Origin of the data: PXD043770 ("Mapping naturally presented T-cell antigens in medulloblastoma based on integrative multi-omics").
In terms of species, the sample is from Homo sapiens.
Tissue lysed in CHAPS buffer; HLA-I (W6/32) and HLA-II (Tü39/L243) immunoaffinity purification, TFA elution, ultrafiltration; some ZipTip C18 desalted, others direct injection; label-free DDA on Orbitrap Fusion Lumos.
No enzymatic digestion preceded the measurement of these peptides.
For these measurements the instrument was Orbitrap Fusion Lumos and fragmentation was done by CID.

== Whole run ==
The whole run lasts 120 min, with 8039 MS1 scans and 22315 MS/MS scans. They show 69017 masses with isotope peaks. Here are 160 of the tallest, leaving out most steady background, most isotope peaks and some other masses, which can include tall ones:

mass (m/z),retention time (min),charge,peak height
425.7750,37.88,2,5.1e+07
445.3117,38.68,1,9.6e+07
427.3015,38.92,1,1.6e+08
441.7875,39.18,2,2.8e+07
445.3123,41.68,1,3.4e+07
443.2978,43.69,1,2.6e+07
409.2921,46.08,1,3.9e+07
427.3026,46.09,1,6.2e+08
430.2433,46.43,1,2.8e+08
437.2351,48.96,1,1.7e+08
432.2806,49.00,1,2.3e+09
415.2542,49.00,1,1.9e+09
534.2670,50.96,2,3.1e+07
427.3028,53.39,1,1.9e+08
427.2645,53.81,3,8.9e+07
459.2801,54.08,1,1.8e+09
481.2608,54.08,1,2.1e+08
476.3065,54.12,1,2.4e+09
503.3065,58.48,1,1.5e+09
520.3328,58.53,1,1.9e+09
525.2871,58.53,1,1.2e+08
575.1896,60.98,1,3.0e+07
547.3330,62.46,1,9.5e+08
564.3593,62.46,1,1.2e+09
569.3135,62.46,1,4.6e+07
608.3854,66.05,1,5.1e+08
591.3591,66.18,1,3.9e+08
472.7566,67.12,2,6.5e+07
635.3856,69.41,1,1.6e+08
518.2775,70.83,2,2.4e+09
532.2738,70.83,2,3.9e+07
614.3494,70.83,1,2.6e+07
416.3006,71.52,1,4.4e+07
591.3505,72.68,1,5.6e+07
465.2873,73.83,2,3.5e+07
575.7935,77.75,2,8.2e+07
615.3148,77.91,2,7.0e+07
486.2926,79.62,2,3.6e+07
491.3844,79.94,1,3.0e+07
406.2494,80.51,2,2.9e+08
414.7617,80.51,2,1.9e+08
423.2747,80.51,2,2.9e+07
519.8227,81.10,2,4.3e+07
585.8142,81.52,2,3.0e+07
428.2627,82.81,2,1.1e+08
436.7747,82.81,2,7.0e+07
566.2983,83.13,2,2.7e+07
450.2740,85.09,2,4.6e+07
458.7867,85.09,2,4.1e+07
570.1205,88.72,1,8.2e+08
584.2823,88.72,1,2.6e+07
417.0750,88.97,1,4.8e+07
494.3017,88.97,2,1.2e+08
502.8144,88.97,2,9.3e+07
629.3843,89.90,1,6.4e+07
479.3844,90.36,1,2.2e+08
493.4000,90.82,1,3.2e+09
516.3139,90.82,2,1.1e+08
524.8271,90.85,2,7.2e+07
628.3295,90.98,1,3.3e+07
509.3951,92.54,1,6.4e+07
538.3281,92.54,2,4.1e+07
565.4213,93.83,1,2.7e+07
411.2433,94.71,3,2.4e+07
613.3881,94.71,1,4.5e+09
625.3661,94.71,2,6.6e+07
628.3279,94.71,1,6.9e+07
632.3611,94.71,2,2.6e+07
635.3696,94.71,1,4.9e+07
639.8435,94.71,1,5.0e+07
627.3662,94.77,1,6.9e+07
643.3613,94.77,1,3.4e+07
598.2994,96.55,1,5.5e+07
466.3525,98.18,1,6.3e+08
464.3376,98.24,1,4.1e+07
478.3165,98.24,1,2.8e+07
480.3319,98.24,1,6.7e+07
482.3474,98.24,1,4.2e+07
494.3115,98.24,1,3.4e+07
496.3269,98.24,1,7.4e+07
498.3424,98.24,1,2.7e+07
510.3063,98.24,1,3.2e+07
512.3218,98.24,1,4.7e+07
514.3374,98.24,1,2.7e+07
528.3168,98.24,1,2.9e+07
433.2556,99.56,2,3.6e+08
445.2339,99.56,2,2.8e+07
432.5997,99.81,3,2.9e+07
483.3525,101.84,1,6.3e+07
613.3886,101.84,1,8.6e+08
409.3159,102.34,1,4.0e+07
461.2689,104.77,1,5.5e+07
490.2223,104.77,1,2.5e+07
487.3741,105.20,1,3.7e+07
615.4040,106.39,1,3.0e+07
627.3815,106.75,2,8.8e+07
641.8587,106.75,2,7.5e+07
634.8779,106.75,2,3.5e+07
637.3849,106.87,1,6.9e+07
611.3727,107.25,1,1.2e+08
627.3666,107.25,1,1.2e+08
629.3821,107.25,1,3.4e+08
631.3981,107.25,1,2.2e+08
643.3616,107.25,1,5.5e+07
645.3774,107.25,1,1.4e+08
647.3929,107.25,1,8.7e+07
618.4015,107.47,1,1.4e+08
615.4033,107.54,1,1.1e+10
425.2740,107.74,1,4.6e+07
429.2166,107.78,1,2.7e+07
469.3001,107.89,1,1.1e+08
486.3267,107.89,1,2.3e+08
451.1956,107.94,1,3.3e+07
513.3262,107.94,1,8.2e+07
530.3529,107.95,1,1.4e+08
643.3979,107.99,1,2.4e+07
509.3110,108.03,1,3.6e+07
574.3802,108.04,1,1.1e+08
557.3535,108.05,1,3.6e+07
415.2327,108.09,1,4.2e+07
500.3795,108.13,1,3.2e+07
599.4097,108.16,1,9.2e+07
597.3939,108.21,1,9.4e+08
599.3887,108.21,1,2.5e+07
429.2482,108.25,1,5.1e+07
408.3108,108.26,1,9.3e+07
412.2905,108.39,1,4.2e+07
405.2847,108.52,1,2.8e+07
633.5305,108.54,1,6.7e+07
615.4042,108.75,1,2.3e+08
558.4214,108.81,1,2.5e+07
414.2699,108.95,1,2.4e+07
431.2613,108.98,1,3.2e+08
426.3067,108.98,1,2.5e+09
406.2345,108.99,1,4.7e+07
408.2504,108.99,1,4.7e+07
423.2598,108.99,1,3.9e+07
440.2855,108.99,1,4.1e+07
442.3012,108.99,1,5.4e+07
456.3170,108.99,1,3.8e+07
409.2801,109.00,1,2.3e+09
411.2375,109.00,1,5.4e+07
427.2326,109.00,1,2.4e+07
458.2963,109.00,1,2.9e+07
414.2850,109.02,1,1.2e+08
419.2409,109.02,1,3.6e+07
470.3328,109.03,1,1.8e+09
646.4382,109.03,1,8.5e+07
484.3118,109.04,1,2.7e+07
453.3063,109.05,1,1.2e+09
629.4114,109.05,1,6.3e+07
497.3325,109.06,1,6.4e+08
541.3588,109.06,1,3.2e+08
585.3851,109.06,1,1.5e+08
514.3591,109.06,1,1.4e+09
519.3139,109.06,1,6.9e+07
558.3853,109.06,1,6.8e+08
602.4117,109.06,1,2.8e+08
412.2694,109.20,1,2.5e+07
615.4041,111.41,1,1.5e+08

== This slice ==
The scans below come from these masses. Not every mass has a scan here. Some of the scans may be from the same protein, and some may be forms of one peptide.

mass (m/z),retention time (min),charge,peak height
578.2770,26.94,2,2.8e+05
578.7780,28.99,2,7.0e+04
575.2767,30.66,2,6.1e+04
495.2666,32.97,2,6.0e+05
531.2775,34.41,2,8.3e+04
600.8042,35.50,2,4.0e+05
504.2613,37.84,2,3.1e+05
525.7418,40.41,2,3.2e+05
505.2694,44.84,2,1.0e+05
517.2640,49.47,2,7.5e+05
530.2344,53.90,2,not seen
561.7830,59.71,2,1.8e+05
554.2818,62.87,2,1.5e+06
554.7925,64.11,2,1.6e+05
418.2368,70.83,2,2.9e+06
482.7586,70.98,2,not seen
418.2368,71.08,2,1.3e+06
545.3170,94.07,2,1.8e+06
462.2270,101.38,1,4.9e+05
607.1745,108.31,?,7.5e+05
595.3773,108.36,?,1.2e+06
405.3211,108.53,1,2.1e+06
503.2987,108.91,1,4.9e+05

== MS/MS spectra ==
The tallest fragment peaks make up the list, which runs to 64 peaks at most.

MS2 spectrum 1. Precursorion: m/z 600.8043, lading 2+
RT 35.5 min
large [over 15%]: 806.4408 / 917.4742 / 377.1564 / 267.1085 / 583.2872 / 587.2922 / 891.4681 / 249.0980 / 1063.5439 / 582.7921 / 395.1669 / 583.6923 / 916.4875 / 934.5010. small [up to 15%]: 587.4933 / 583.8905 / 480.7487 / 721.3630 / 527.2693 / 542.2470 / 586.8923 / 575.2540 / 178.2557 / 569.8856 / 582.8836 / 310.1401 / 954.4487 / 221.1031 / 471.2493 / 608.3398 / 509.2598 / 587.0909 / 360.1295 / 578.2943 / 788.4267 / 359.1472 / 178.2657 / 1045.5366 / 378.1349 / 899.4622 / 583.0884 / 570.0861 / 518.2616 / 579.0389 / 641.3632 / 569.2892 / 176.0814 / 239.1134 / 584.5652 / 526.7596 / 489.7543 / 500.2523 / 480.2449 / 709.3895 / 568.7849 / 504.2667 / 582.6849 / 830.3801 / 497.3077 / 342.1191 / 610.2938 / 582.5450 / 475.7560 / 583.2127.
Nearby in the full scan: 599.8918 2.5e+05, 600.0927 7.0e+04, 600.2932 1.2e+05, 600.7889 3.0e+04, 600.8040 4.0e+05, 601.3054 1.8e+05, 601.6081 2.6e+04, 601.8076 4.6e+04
Putative IDs:
#1 HEQPTKGLSGF - 99%
Fragment ions:
| m/z | ion |
|---|---|
| 310.1401 | y3 |
| 480.2449 | y5 |
| 608.3398 | y6 |
| 709.3895 | y7 |
| 806.4408 | y8 |
| 934.5010 | y9 |
| 1063.5439 | y10 |
| 267.1085 | b2 |
| 395.1669 | b3 |
| 721.3630 | b6 |
| 891.4681 | b8 |
| 489.7543 | b9^2 |
| 518.2616 | b10^2 |
| 788.4267 | y8-18 |
| 916.4875 | y9-18 |
| 917.4742 | y9-17 |
| 1045.5366 | y10-18 |
| 249.0980 | b2-18 |
| 377.1564 | b3-18 |
| 575.2540 | b5-18 |
| 480.7487 | b9-18^2 |
| 509.2598 | b10-18^2 |
| 239.1134 | a2 |
| 497.3077 | PTKGL internal |

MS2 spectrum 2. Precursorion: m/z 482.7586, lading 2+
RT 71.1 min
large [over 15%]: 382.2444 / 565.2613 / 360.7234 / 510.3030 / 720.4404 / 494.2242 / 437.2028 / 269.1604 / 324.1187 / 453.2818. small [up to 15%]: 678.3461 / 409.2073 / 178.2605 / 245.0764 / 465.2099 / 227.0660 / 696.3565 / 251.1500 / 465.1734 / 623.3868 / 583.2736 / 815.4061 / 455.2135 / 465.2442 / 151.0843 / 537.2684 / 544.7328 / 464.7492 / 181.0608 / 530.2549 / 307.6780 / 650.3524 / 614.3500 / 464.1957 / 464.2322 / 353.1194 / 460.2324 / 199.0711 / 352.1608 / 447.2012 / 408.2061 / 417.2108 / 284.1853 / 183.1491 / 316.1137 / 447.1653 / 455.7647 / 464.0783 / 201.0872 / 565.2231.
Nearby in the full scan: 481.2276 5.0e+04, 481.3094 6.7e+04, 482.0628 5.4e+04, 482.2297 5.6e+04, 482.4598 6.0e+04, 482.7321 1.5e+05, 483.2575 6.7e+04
Putative IDs:
#1 EDPLGAIHL - 99%
Fragment ions:
| m/z | ion |
|---|---|
| 269.1604 | y2 |
| 382.2444 | y3 |
| 453.2818 | y4 |
| 510.3030 | y5 |
| 623.3868 | y6 |
| 720.4404 | y7 |
| 360.7234 | y7^2 |
| 245.0764 | b2 |
| 455.2135 | b4 |
| 583.2736 | b6 |
| 696.3565 | b7 |
| 417.2108 | b8^2 |
| 251.1500 | y2-18 |
| 227.0660 | b2-18 |
| 324.1187 | b3-18 |
| 437.2028 | b4-18 |
| 494.2242 | b5-18 |
| 565.2613 | b6-18 |
| 678.3461 | b7-18 |
| 815.4061 | b8-18 |
| 408.2061 | b8-18^2 |

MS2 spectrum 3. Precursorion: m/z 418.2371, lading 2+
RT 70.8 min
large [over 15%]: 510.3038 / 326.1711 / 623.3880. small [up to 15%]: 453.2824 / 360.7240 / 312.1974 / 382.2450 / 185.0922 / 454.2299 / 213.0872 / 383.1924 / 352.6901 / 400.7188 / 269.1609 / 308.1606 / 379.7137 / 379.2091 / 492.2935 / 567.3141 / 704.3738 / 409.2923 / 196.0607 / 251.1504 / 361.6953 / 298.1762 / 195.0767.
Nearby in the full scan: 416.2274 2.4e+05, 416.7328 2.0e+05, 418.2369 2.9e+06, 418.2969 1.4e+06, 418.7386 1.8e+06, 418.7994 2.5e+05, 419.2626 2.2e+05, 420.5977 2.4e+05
Relative to scan 2, this peptide measures about 129.04 Da lighter. Recurring here: that scan's y2, y3, y4, y5, y6 and y7^2. Shifted by that mass, divided by the ion's charge: that scan's b4 to 326.1711 (b3 here), b6 to 454.2299 (b5 here), b7 to 567.3141 (b6 here), b8^2 to 352.6901 (b7^2 here).
Putative IDs:
#1 DPLGAIHL - 99%
Fragment ions:
| m/z | ion |
|---|---|
| 269.1609 | y2 |
| 382.2450 | y3 |
| 453.2824 | y4 |
| 510.3038 | y5 |
| 623.3880 | y6 |
| 312.1974 | y6^2 |
| 360.7240 | y7^2 |
| 213.0872 | b2 |
| 326.1711 | b3 |
| 383.1924 | b4 |
| 454.2299 | b5 |
| 567.3141 | b6 |
| 704.3738 | b7 |
| 352.6901 | b7^2 |
| 251.1504 | y2-18 |
| 195.0767 | b2-18 |
| 308.1606 | b3-18 |
| 185.0922 | a2 |
| 298.1762 | a3 |
| 379.2091 | GAIH internal |

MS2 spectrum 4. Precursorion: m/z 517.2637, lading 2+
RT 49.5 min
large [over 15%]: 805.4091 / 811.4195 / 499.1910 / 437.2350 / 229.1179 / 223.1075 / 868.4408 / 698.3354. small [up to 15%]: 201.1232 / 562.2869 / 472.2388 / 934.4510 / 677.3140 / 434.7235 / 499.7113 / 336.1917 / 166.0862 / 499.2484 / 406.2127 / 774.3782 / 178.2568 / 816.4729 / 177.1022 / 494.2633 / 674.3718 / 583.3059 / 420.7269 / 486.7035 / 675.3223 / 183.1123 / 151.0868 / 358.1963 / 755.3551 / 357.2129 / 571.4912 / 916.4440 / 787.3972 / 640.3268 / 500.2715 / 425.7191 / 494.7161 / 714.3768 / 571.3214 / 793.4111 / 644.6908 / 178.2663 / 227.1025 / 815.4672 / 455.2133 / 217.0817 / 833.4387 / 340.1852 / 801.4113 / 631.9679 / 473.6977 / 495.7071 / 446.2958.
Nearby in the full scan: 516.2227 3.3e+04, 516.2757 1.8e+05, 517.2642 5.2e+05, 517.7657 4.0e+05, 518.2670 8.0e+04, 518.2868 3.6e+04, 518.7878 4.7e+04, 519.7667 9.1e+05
Putative IDs:
#1 VEKDPELGF - 99%
Fragment ions:
| m/z | ion |
|---|---|
| 166.0862 | y1 |
| 223.1075 | y2 |
| 336.1917 | y3 |
| 562.2869 | y5 |
| 677.3140 | y6 |
| 805.4091 | y7 |
| 934.4510 | y8 |
| 229.1179 | b2 |
| 357.2129 | b3 |
| 472.2388 | b4 |
| 698.3354 | b6 |
| 811.4195 | b7 |
| 406.2127 | b7^2 |
| 868.4408 | b8 |
| 434.7235 | b8^2 |
| 787.3972 | y7-18 |
| 916.4440 | y8-18 |
| 340.1852 | b3-17 |
| 455.2133 | b4-17 |
| 793.4111 | b7-18 |
| 425.7191 | b8-18^2 |
| 201.1232 | a2 |
| 227.1025 | PE internal |

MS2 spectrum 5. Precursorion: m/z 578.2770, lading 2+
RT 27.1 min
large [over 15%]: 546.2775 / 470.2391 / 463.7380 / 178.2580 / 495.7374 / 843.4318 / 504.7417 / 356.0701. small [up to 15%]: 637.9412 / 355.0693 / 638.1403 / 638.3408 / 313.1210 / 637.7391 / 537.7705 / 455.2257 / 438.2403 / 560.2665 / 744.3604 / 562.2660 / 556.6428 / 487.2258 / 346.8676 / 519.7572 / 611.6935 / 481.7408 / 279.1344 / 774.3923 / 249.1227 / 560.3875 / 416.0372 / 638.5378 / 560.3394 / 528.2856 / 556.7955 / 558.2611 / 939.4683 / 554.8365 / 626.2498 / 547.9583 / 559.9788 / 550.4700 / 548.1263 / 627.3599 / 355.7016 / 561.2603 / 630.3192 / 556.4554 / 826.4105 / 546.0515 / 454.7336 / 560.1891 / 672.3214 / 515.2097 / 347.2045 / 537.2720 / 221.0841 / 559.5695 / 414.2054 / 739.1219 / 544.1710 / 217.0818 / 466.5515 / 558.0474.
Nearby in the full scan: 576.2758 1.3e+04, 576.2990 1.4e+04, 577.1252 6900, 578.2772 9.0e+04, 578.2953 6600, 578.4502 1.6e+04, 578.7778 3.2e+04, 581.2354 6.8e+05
Putative IDs:
#1 SEKRENVM[Oxidation]F - 99%
Fragment ions:
| m/z | ion |
|---|---|
| 313.1210 | y2 |
| 939.4683 | y7 |
| 470.2391 | y7^2 |
| 217.0818 | b2 |
| 630.3192 | b5 |
| 744.3604 | b6 |
| 843.4318 | b7 |
| 495.7374 | b8^2 |
| 249.1227 | y2-64 |
| 438.2403 | y7-64^2 |
| 826.4105 | b7-17 |
| 487.2258 | b8-17^2 |
| 546.2775 | prec-64^2 |
| 528.2856 | KREN internal |

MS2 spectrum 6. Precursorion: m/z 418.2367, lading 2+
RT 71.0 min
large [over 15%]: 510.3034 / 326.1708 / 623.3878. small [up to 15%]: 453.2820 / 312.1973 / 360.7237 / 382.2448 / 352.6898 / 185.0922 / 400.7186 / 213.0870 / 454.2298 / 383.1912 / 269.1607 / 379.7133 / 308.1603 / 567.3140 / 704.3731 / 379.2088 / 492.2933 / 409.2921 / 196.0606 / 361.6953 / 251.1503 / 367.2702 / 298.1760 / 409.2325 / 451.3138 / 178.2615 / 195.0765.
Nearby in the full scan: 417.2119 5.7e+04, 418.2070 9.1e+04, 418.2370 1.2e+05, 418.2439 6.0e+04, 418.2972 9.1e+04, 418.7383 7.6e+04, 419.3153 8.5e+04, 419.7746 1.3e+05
The same precursor as scan 3 and at about the same time. The peaks in common include scan 3's b7^2, y2, y3, y4, y5, y6, y6^2 and y7^2.
Putative IDs:
#1 DPLGAIHL - 99%
Fragment ions:
| m/z | ion |
|---|---|
| 269.1607 | y2 |
| 382.2448 | y3 |
| 453.2820 | y4 |
| 510.3034 | y5 |
| 623.3878 | y6 |
| 312.1973 | y6^2 |
| 360.7237 | y7^2 |
| 213.0870 | b2 |
| 326.1708 | b3 |
| 383.1912 | b4 |
| 454.2298 | b5 |
| 567.3140 | b6 |
| 704.3731 | b7 |
| 352.6898 | b7^2 |
| 251.1503 | y2-18 |
| 195.0765 | b2-18 |
| 308.1603 | b3-18 |
| 185.0922 | a2 |
| 298.1760 | a3 |
| 409.2325 | prec-18^2 |
| 379.2088 | GAIH internal |

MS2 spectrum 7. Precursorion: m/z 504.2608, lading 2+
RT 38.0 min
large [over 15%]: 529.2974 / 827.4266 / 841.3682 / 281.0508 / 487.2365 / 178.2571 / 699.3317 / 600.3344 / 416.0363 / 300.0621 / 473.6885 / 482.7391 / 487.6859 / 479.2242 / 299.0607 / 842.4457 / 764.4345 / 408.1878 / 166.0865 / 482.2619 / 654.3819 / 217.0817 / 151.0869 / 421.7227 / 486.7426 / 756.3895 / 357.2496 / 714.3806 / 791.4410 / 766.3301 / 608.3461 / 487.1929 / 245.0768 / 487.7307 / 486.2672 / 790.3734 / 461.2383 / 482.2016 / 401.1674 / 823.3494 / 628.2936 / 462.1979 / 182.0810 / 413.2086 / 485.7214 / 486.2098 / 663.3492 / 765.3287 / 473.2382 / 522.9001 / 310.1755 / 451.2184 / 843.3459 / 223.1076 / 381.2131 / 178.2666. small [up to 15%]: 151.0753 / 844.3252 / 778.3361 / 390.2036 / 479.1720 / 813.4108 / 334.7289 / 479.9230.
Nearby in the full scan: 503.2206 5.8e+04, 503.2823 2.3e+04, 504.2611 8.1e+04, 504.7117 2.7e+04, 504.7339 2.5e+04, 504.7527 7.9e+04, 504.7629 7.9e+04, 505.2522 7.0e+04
Putative IDs:
#1 SEKALANQF - 99%
Fragment ions:
| m/z | ion |
|---|---|
| 166.0865 | y1 |
| 408.1878 | y3 |
| 479.2242 | y4 |
| 663.3492 | y6 |
| 791.4410 | y7 |
| 217.0817 | b2 |
| 529.2974 | b5 |
| 600.3344 | b6 |
| 714.3806 | b7 |
| 421.7227 | b8^2 |
| 462.1979 | y4-17 |
| 413.2086 | b8-17^2 |

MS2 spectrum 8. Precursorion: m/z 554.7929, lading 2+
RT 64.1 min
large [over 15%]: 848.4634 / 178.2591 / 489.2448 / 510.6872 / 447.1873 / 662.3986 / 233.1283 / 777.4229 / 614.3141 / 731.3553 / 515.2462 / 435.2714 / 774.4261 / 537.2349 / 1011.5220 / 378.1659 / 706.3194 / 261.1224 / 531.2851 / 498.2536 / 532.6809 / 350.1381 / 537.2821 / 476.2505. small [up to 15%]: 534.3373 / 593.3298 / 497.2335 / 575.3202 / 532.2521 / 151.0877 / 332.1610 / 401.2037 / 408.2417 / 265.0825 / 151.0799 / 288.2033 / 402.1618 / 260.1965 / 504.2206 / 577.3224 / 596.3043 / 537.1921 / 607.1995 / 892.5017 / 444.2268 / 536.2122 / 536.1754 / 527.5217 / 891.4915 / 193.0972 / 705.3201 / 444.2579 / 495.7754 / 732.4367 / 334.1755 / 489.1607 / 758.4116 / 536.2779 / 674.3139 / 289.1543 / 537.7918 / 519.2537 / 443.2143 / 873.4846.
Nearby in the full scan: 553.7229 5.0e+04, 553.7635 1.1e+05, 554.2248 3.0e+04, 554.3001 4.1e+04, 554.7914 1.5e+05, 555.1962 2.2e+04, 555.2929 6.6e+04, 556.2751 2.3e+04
Putative IDs:
#1 PYADQVFRI - 99%
Fragment ions:
| m/z | ion |
|---|---|
| 288.2033 | y2 |
| 435.2714 | y3 |
| 534.3373 | y4 |
| 662.3986 | y5 |
| 777.4229 | y6 |
| 848.4634 | y7 |
| 1011.5220 | y8 |
| 261.1224 | b2 |
| 332.1610 | b3 |
| 447.1873 | b4 |
| 674.3139 | b6 |
| 489.2448 | b8^2 |
| 233.1283 | a2 |

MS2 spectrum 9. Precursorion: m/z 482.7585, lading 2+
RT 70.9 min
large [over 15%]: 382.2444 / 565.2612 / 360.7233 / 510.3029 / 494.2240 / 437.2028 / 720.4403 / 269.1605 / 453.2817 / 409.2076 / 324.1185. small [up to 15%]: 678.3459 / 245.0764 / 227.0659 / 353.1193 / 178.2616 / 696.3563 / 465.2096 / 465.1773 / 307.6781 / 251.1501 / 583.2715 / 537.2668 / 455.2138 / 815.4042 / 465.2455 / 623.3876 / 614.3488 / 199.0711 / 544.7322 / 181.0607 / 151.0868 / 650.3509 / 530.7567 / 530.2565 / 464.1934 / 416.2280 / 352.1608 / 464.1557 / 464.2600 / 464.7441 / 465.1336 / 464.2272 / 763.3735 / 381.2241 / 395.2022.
The same precursor as scan 2 and at about the same time. The peaks in common include that scan's b7, y2, y3, y4, y5, y6, y7 and y7^2.
Putative IDs:
#1 EDPLGAIHL - 99%
Fragment ions:
| m/z | ion |
|---|---|
| 269.1605 | y2 |
| 382.2444 | y3 |
| 453.2817 | y4 |
| 510.3029 | y5 |
| 623.3876 | y6 |
| 720.4403 | y7 |
| 360.7233 | y7^2 |
| 245.0764 | b2 |
| 455.2138 | b4 |
| 583.2715 | b6 |
| 696.3563 | b7 |
| 251.1501 | y2-18 |
| 227.0659 | b2-18 |
| 324.1185 | b3-18 |
| 437.2028 | b4-18 |
| 494.2240 | b5-18 |
| 565.2612 | b6-18 |
| 678.3459 | b7-18 |
| 815.4042 | b8-18 |

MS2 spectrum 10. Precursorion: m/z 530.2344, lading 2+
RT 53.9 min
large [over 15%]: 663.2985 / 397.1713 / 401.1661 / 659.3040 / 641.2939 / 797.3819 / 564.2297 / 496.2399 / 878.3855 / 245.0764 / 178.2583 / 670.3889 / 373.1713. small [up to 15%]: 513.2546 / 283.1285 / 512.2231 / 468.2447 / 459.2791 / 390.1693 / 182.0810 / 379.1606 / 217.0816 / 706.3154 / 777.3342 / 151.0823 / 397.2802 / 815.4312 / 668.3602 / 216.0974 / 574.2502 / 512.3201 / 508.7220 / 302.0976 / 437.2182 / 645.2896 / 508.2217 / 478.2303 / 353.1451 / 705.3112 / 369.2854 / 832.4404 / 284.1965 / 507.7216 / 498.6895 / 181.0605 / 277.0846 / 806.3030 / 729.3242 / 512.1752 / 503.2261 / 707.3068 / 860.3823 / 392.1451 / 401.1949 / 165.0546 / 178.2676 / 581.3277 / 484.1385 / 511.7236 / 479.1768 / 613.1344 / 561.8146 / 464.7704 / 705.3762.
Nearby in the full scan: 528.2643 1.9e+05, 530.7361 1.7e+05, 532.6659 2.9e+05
Putative IDs:
#1 DEGVYVNTY - 99%
Fragment ions:
| m/z | ion |
|---|---|
| 182.0810 | y1 |
| 283.1285 | y2 |
| 397.1713 | y3 |
| 496.2399 | y4 |
| 659.3040 | y5 |
| 245.0764 | b2 |
| 302.0976 | b3 |
| 401.1661 | b4 |
| 564.2297 | b5 |
| 663.2985 | b6 |
| 777.3342 | b7 |
| 878.3855 | b8 |
| 379.1606 | y3-18 |
| 478.2303 | y4-18 |
| 641.2939 | y5-18 |
| 797.3819 | y7-18 |
| 645.2896 | b6-18 |
| 860.3823 | b8-18 |
| 217.0816 | a2 |
| 373.1713 | a4 |
| 216.0974 | NT internal |

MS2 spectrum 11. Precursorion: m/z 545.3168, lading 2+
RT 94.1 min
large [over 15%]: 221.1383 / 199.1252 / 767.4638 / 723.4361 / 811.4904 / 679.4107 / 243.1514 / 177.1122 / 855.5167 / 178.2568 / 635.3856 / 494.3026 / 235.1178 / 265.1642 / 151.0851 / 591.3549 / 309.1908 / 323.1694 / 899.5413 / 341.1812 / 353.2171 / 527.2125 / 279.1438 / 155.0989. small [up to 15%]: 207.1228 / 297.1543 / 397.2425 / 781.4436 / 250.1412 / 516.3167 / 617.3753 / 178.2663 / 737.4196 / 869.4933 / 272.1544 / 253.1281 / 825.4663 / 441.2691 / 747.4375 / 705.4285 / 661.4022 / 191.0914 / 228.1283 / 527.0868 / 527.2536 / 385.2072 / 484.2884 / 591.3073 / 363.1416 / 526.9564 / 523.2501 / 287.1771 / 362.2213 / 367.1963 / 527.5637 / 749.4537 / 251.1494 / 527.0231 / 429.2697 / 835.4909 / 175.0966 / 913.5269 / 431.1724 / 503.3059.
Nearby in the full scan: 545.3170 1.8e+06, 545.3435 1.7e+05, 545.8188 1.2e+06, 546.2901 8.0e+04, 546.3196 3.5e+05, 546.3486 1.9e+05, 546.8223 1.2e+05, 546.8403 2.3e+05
Putative IDs: unknown

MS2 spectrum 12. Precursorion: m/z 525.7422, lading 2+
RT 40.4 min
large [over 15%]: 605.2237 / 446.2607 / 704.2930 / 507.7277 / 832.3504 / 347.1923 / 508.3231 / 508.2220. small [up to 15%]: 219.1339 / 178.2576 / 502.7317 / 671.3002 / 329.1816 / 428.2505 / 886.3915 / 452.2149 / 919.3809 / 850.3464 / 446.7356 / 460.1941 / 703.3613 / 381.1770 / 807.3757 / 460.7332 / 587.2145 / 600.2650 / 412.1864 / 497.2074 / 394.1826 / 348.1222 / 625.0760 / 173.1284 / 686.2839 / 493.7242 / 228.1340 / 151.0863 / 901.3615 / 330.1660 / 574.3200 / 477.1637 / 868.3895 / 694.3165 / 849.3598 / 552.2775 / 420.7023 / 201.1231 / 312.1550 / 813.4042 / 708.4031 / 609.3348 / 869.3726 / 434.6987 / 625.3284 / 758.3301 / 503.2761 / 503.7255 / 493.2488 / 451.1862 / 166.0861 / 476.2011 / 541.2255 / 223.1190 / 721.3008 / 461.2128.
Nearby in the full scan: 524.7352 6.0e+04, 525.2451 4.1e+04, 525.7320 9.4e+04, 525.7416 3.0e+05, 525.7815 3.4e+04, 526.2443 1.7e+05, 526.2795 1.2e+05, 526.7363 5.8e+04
Putative IDs:
#1 AEM[Oxidation]EGAVQSI - 99%
Fragment ions:
| m/z | ion |
|---|---|
| 219.1339 | y2 |
| 347.1923 | y3 |
| 446.2607 | y4 |
| 574.3200 | y6 |
| 703.3613 | y7 |
| 348.1222 | b3 |
| 477.1637 | b4 |
| 605.2237 | b6 |
| 704.2930 | b7 |
| 832.3504 | b8 |
| 919.3809 | b9 |
| 201.1231 | y2-18 |
| 329.1816 | y3-18 |
| 330.1660 | y3-17 |
| 428.2505 | y4-18 |
| 541.2255 | b6-64 |
| 587.2145 | b6-18 |
| 686.2839 | b7-18 |
| 228.1340 | VQ internal |

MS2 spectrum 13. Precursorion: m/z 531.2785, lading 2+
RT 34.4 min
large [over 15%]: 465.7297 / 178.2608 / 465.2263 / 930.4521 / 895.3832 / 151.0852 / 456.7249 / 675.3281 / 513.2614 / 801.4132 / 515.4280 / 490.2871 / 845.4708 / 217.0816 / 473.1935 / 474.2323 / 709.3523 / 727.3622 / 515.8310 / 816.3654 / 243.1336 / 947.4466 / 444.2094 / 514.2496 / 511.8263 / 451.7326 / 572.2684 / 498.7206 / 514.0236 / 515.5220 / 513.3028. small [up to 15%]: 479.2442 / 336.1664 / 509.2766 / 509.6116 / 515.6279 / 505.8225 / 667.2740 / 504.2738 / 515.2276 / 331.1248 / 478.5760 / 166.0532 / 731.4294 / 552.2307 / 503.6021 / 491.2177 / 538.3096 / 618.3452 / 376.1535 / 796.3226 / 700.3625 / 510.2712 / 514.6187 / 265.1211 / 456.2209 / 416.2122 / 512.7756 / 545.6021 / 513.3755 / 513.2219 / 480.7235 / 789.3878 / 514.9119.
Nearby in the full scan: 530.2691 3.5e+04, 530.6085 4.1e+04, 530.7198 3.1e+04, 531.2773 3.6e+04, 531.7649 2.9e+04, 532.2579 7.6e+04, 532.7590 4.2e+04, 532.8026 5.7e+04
Putative IDs:
#1 SENLQKTEL - 99%
Fragment ions:
| m/z | ion |
|---|---|
| 490.2871 | y4 |
| 618.3452 | y5 |
| 731.4294 | y6 |
| 845.4708 | y7 |
| 217.0816 | b2 |
| 331.1248 | b3 |
| 444.2094 | b4 |
| 572.2684 | b5 |
| 700.3625 | b6 |
| 801.4132 | b7 |
| 930.4521 | b8 |
| 465.7297 | b8^2 |
| 243.1336 | y2-18 |
| 479.2442 | y8-17^2 |
| 456.7249 | b8-18^2 |
| 416.2122 | a4 |

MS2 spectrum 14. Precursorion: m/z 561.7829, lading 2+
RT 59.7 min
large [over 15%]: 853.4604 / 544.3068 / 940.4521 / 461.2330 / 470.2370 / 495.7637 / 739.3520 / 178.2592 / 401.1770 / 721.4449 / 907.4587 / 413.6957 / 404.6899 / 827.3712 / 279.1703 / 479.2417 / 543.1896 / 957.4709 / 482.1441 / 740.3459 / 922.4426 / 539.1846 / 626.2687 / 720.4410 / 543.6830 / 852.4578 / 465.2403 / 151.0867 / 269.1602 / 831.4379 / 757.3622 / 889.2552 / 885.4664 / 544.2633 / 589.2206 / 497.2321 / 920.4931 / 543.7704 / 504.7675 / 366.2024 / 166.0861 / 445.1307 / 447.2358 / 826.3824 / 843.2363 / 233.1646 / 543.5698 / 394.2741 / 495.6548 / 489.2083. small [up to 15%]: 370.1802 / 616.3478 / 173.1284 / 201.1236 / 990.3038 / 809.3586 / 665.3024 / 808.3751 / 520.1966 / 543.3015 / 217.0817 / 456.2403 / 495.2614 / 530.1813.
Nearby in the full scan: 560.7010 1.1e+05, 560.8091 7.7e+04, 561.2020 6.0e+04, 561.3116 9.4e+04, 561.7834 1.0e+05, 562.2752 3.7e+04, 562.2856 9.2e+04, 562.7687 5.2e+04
Putative IDs:
#1 QYSQHISLF - 99%
Fragment ions:
| m/z | ion |
|---|---|
| 166.0861 | y1 |
| 279.1703 | y2 |
| 366.2024 | y3 |
| 616.3478 | y5 |
| 831.4379 | y7 |
| 757.3622 | b6 |
| 957.4709 | b8 |
| 479.2417 | b8^2 |
| 489.2083 | b4-18 |
| 626.2687 | b5-18 |
| 739.3520 | b6-18 |
| 370.1802 | b6-18^2 |
| 826.3824 | b7-18 |
| 827.3712 | b7-17 |
| 413.6957 | b7-18^2 |
| 940.4521 | b8-17 |
| 470.2370 | b8-18^2 |

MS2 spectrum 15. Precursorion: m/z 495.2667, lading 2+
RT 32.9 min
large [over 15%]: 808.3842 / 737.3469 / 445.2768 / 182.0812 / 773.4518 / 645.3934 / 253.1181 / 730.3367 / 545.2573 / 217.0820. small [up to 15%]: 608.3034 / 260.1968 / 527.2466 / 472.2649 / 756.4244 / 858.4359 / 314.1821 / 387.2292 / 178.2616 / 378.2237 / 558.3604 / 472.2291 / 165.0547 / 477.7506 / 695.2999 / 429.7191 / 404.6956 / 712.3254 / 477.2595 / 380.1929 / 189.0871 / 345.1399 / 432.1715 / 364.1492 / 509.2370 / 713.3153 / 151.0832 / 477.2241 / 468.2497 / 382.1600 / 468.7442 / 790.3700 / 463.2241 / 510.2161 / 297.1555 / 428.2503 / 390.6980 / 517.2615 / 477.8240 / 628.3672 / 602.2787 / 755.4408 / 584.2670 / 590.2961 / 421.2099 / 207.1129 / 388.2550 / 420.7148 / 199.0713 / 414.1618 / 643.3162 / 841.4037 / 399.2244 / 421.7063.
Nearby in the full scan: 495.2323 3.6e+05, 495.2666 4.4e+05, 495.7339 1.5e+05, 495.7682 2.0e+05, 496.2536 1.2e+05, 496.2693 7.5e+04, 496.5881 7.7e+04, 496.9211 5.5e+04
Putative IDs:
#1 SEQSLGQKL - 99%
Fragment ions:
| m/z | ion |
|---|---|
| 260.1968 | y2 |
| 388.2550 | y3 |
| 445.2768 | y4 |
| 558.3604 | y5 |
| 645.3934 | y6 |
| 773.4518 | y7 |
| 387.2292 | y7^2 |
| 217.0820 | b2 |
| 345.1399 | b3 |
| 432.1715 | b4 |
| 545.2573 | b5 |
| 602.2787 | b6 |
| 730.3367 | b7 |
| 858.4359 | b8 |
| 429.7191 | b8^2 |
| 428.2503 | y4-17 |
| 628.3672 | y6-17 |
| 755.4408 | y7-18 |
| 756.4244 | y7-17 |
| 378.2237 | y7-18^2 |
| 199.0713 | b2-18 |
| 414.1618 | b4-18 |
| 527.2466 | b5-18 |
| 584.2670 | b6-18 |
| 712.3254 | b7-18 |
| 713.3153 | b7-17 |
| 841.4037 | b8-17 |
| 420.7148 | b8-18^2 |
| 421.2099 | b8-17^2 |
| 189.0871 | a2 |
| 517.2615 | a5 |
| 314.1821 | GQK internal |
Probable second peptide in the scan: IEHEVEAY (2+, m/z 495.23): y1 182.0812, y2 253.1181, b3 380.1929, y3 382.1600, b4 509.2370, b5 608.3034, b6 737.3469, b7 808.3842

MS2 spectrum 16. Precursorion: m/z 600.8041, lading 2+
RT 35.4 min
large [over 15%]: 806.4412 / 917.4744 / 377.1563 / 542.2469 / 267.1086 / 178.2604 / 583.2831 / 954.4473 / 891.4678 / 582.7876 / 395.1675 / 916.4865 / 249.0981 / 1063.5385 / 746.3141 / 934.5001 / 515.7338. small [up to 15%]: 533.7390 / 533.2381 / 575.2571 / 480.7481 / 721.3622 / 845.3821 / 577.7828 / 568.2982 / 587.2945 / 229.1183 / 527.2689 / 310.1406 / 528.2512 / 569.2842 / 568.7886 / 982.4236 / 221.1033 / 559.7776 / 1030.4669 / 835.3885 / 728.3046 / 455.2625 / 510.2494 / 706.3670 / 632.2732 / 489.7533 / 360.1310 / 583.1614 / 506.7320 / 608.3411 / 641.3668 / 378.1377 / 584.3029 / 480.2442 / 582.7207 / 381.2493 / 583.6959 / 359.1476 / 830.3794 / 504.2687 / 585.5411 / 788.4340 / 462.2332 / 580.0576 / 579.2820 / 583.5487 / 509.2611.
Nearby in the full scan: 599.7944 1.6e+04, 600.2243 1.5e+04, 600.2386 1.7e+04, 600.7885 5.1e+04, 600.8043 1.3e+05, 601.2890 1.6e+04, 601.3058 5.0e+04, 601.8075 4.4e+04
Same precursor as scan 1 and at about the same time. The peaks in common include that scan's b8, b9^2, y3, y5, y6, y8, y9 and y10.
Putative IDs:
#1 HEQPTKGLSGF - 99%
Fragment ions:
| m/z | ion |
|---|---|
| 310.1406 | y3 |
| 480.2442 | y5 |
| 608.3411 | y6 |
| 806.4412 | y8 |
| 934.5001 | y9 |
| 1063.5385 | y10 |
| 267.1086 | b2 |
| 395.1675 | b3 |
| 721.3622 | b6 |
| 891.4678 | b8 |
| 489.7533 | b9^2 |
| 462.2332 | y5-18 |
| 788.4340 | y8-18 |
| 916.4865 | y9-18 |
| 917.4744 | y9-17 |
| 249.0981 | b2-18 |
| 377.1563 | b3-18 |
| 378.1377 | b3-17 |
| 575.2571 | b5-18 |
| 480.7481 | b9-18^2 |
| 509.2611 | b10-18^2 |
Probable second peptide in the scan: GLGQVNHTM[Oxidation]EV (2+, m/z 600.79): b5 455.2625, y5 632.2732, b7 706.3670, y6 746.3141, y7 845.3821, b9 954.4473, y9 1030.4669

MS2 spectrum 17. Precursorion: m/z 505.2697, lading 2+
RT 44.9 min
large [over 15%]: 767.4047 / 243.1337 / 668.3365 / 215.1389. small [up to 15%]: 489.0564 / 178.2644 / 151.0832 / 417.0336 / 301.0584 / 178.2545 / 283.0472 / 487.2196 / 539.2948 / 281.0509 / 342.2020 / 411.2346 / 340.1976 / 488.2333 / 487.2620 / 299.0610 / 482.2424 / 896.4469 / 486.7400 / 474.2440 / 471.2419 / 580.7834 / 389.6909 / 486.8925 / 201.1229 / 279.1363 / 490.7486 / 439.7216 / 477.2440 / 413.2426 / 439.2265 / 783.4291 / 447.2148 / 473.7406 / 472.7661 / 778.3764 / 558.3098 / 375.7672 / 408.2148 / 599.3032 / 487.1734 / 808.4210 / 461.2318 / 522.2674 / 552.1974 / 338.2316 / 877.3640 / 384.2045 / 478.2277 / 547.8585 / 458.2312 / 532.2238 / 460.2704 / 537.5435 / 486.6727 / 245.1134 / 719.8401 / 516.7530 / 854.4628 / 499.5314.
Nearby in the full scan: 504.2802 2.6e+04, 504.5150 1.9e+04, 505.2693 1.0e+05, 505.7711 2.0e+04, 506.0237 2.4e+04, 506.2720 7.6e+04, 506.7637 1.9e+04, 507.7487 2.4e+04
Putative IDs:
#1 IEVEQALAH - 99%
Fragment ions:
| m/z | ion |
|---|---|
| 340.1976 | y3 |
| 411.2346 | y4 |
| 539.2948 | y5 |
| 668.3365 | y6 |
| 767.4047 | y7 |
| 384.2045 | y7^2 |
| 896.4469 | y8 |
| 243.1337 | b2 |
| 342.2020 | b3 |
| 471.2419 | b4 |
| 599.3032 | b5 |
| 783.4291 | b7 |
| 854.4628 | b8 |
| 522.2674 | y5-17 |
| 439.7216 | y8-18^2 |
| 215.1389 | a2 |

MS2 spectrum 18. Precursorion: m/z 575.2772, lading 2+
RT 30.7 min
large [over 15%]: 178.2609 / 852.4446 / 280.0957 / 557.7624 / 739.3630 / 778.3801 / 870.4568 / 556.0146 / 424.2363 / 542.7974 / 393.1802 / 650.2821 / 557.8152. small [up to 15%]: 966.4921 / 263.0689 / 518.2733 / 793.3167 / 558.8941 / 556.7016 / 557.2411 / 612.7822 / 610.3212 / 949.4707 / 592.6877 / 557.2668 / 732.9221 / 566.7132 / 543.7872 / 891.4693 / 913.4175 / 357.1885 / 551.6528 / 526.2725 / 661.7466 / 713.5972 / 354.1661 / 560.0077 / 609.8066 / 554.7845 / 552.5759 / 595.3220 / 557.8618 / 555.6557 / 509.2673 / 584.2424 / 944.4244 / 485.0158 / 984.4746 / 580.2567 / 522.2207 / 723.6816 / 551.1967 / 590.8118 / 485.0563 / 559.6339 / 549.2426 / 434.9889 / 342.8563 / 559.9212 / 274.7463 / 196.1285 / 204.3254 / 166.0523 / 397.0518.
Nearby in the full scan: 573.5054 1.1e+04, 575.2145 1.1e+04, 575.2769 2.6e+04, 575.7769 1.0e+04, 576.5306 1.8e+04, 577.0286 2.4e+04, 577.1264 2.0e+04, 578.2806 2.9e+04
Putative IDs:
#1 EEIKQEINM[Oxidation] - 99%
Fragment ions:
| m/z | ion |
|---|---|
| 166.0523 | y1 |
| 280.0957 | y2 |
| 393.1802 | y3 |
| 522.2207 | y4 |
| 650.2821 | y5 |
| 778.3801 | y6 |
| 891.4693 | y7 |
| 870.4568 | b7 |
| 263.0689 | y2-17 |
| 354.1661 | b3-18 |
| 610.3212 | b5-18 |
| 739.3630 | b6-18 |
| 852.4446 | b7-18 |
| 966.4921 | b8-18 |

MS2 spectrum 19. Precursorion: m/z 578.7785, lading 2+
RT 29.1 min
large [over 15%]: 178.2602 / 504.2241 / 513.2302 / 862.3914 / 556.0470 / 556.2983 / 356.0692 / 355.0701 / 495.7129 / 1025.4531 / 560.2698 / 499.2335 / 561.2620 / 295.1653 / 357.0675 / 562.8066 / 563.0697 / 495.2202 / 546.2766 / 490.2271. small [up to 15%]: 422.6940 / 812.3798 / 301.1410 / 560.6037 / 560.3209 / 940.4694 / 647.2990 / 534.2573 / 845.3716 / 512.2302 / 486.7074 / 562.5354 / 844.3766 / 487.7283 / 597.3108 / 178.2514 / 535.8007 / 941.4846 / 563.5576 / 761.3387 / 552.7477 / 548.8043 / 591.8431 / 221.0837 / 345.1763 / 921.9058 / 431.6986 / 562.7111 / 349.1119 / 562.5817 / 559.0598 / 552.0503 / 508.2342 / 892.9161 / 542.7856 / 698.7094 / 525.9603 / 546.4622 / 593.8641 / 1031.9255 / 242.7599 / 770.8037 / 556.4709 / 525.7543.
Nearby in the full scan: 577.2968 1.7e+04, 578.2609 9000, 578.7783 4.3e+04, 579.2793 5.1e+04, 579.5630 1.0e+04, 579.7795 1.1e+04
Putative IDs:
#1 SEKTSNNTYL - 99%
Fragment ions:
| m/z | ion |
|---|---|
| 295.1653 | y2 |
| 812.3798 | y7 |
| 940.4694 | y8 |
| 345.1763 | b3 |
| 647.2990 | b6 |
| 761.3387 | b7 |
| 862.3914 | b8 |
| 431.6986 | b8^2 |
| 1025.4531 | b9 |
| 513.2302 | b9^2 |
| 844.3766 | b8-18 |
| 422.6940 | b8-18^2 |
| 504.2241 | b9-18^2 |

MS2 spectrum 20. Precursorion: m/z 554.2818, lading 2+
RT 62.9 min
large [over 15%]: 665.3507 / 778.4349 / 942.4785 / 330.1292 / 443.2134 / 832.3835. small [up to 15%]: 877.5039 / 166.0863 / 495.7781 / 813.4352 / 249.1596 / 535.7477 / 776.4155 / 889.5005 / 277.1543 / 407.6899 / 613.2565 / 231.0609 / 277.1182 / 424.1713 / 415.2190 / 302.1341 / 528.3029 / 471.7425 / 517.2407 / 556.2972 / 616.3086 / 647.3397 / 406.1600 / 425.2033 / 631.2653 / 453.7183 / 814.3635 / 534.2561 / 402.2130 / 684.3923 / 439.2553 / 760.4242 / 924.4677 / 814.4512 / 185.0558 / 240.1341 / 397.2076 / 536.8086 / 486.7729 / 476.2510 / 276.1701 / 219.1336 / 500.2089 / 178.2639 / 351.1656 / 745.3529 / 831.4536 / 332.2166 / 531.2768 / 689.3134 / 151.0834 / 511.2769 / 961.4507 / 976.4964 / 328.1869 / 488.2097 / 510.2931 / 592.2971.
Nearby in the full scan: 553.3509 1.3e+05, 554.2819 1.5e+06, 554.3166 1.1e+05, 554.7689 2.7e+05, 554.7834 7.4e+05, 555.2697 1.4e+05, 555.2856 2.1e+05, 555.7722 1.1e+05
Putative IDs:
#1 DDVILKEEF - 99%
Fragment ions:
| m/z | ion |
|---|---|
| 166.0863 | y1 |
| 424.1713 | y3 |
| 665.3507 | y5 |
| 778.4349 | y6 |
| 877.5039 | y7 |
| 439.2553 | y7^2 |
| 231.0609 | b2 |
| 330.1292 | b3 |
| 443.2134 | b4 |
| 556.2972 | b5 |
| 684.3923 | b6 |
| 813.4352 | b7 |
| 942.4785 | b8 |
| 471.7425 | b8^2 |
| 277.1182 | y2-18 |
| 406.1600 | y3-18 |
| 534.2561 | y4-18 |
| 647.3397 | y5-18 |
| 760.4242 | y6-18 |
| 425.2033 | b4-18 |
| 924.4677 | b8-18 |
| 302.1341 | a3 |
| 415.2190 | a4 |
| 528.3029 | a5 |
| 328.1869 | DVI internal |

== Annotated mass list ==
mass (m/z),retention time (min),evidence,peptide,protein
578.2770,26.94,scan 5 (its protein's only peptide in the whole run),SEKRENVM[Oxidation]F,ABHD2 (rests on one peptide)
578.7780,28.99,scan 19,SEKTSNNTYL,IVNS1ABP
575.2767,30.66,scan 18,EEIKQEINM[Oxidation],TNIK (or a close relative)
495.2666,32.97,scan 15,SEQSLGQKL,MCM4
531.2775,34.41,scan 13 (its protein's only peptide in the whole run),SENLQKTEL,NCOA7 (rests on one peptide)
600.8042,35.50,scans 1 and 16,HEQPTKGLSGF,TNIK
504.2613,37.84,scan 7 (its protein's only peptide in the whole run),SEKALANQF,USE1 (rests on one peptide)
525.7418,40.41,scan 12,AEM[Oxidation]EGAVQSI,CAVIN1
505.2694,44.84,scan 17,IEVEQALAH,MAPK1
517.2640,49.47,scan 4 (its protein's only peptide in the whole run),VEKDPELGF,ERBIN (rests on one peptide)
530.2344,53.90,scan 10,DEGVYVNTY,TNIK (or a close relative)
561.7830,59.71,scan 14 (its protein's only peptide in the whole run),QYSQHISLF,NOSTRIN (rests on one peptide)
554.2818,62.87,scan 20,DDVILKEEF,PLEK
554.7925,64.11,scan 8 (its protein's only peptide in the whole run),PYADQVFRI,HELZ (rests on one peptide)
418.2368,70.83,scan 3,DPLGAIHL,PLEK
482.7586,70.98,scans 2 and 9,EDPLGAIHL,PLEK
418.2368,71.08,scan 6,DPLGAIHL,PLEK
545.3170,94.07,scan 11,unlabelled,-
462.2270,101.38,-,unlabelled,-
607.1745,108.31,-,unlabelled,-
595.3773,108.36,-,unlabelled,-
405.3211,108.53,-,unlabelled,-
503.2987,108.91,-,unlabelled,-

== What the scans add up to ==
- Scans 1, 10, 16 and 18: 3 peptides of TRAF2 and NCK-interacting protein kinase (TNIK, Q9UKE5). These scans cover residues 64-72, 612-622 and 1260-1268 of its 1360 residues. 2 of the peptides could also come from a close relative.
- Scans 2, 3, 6, 9 and 20: 3 peptides of Pleckstrin (PLEK, P08567). These scans cover residues 233-241 and 284-292 of its 350 residues.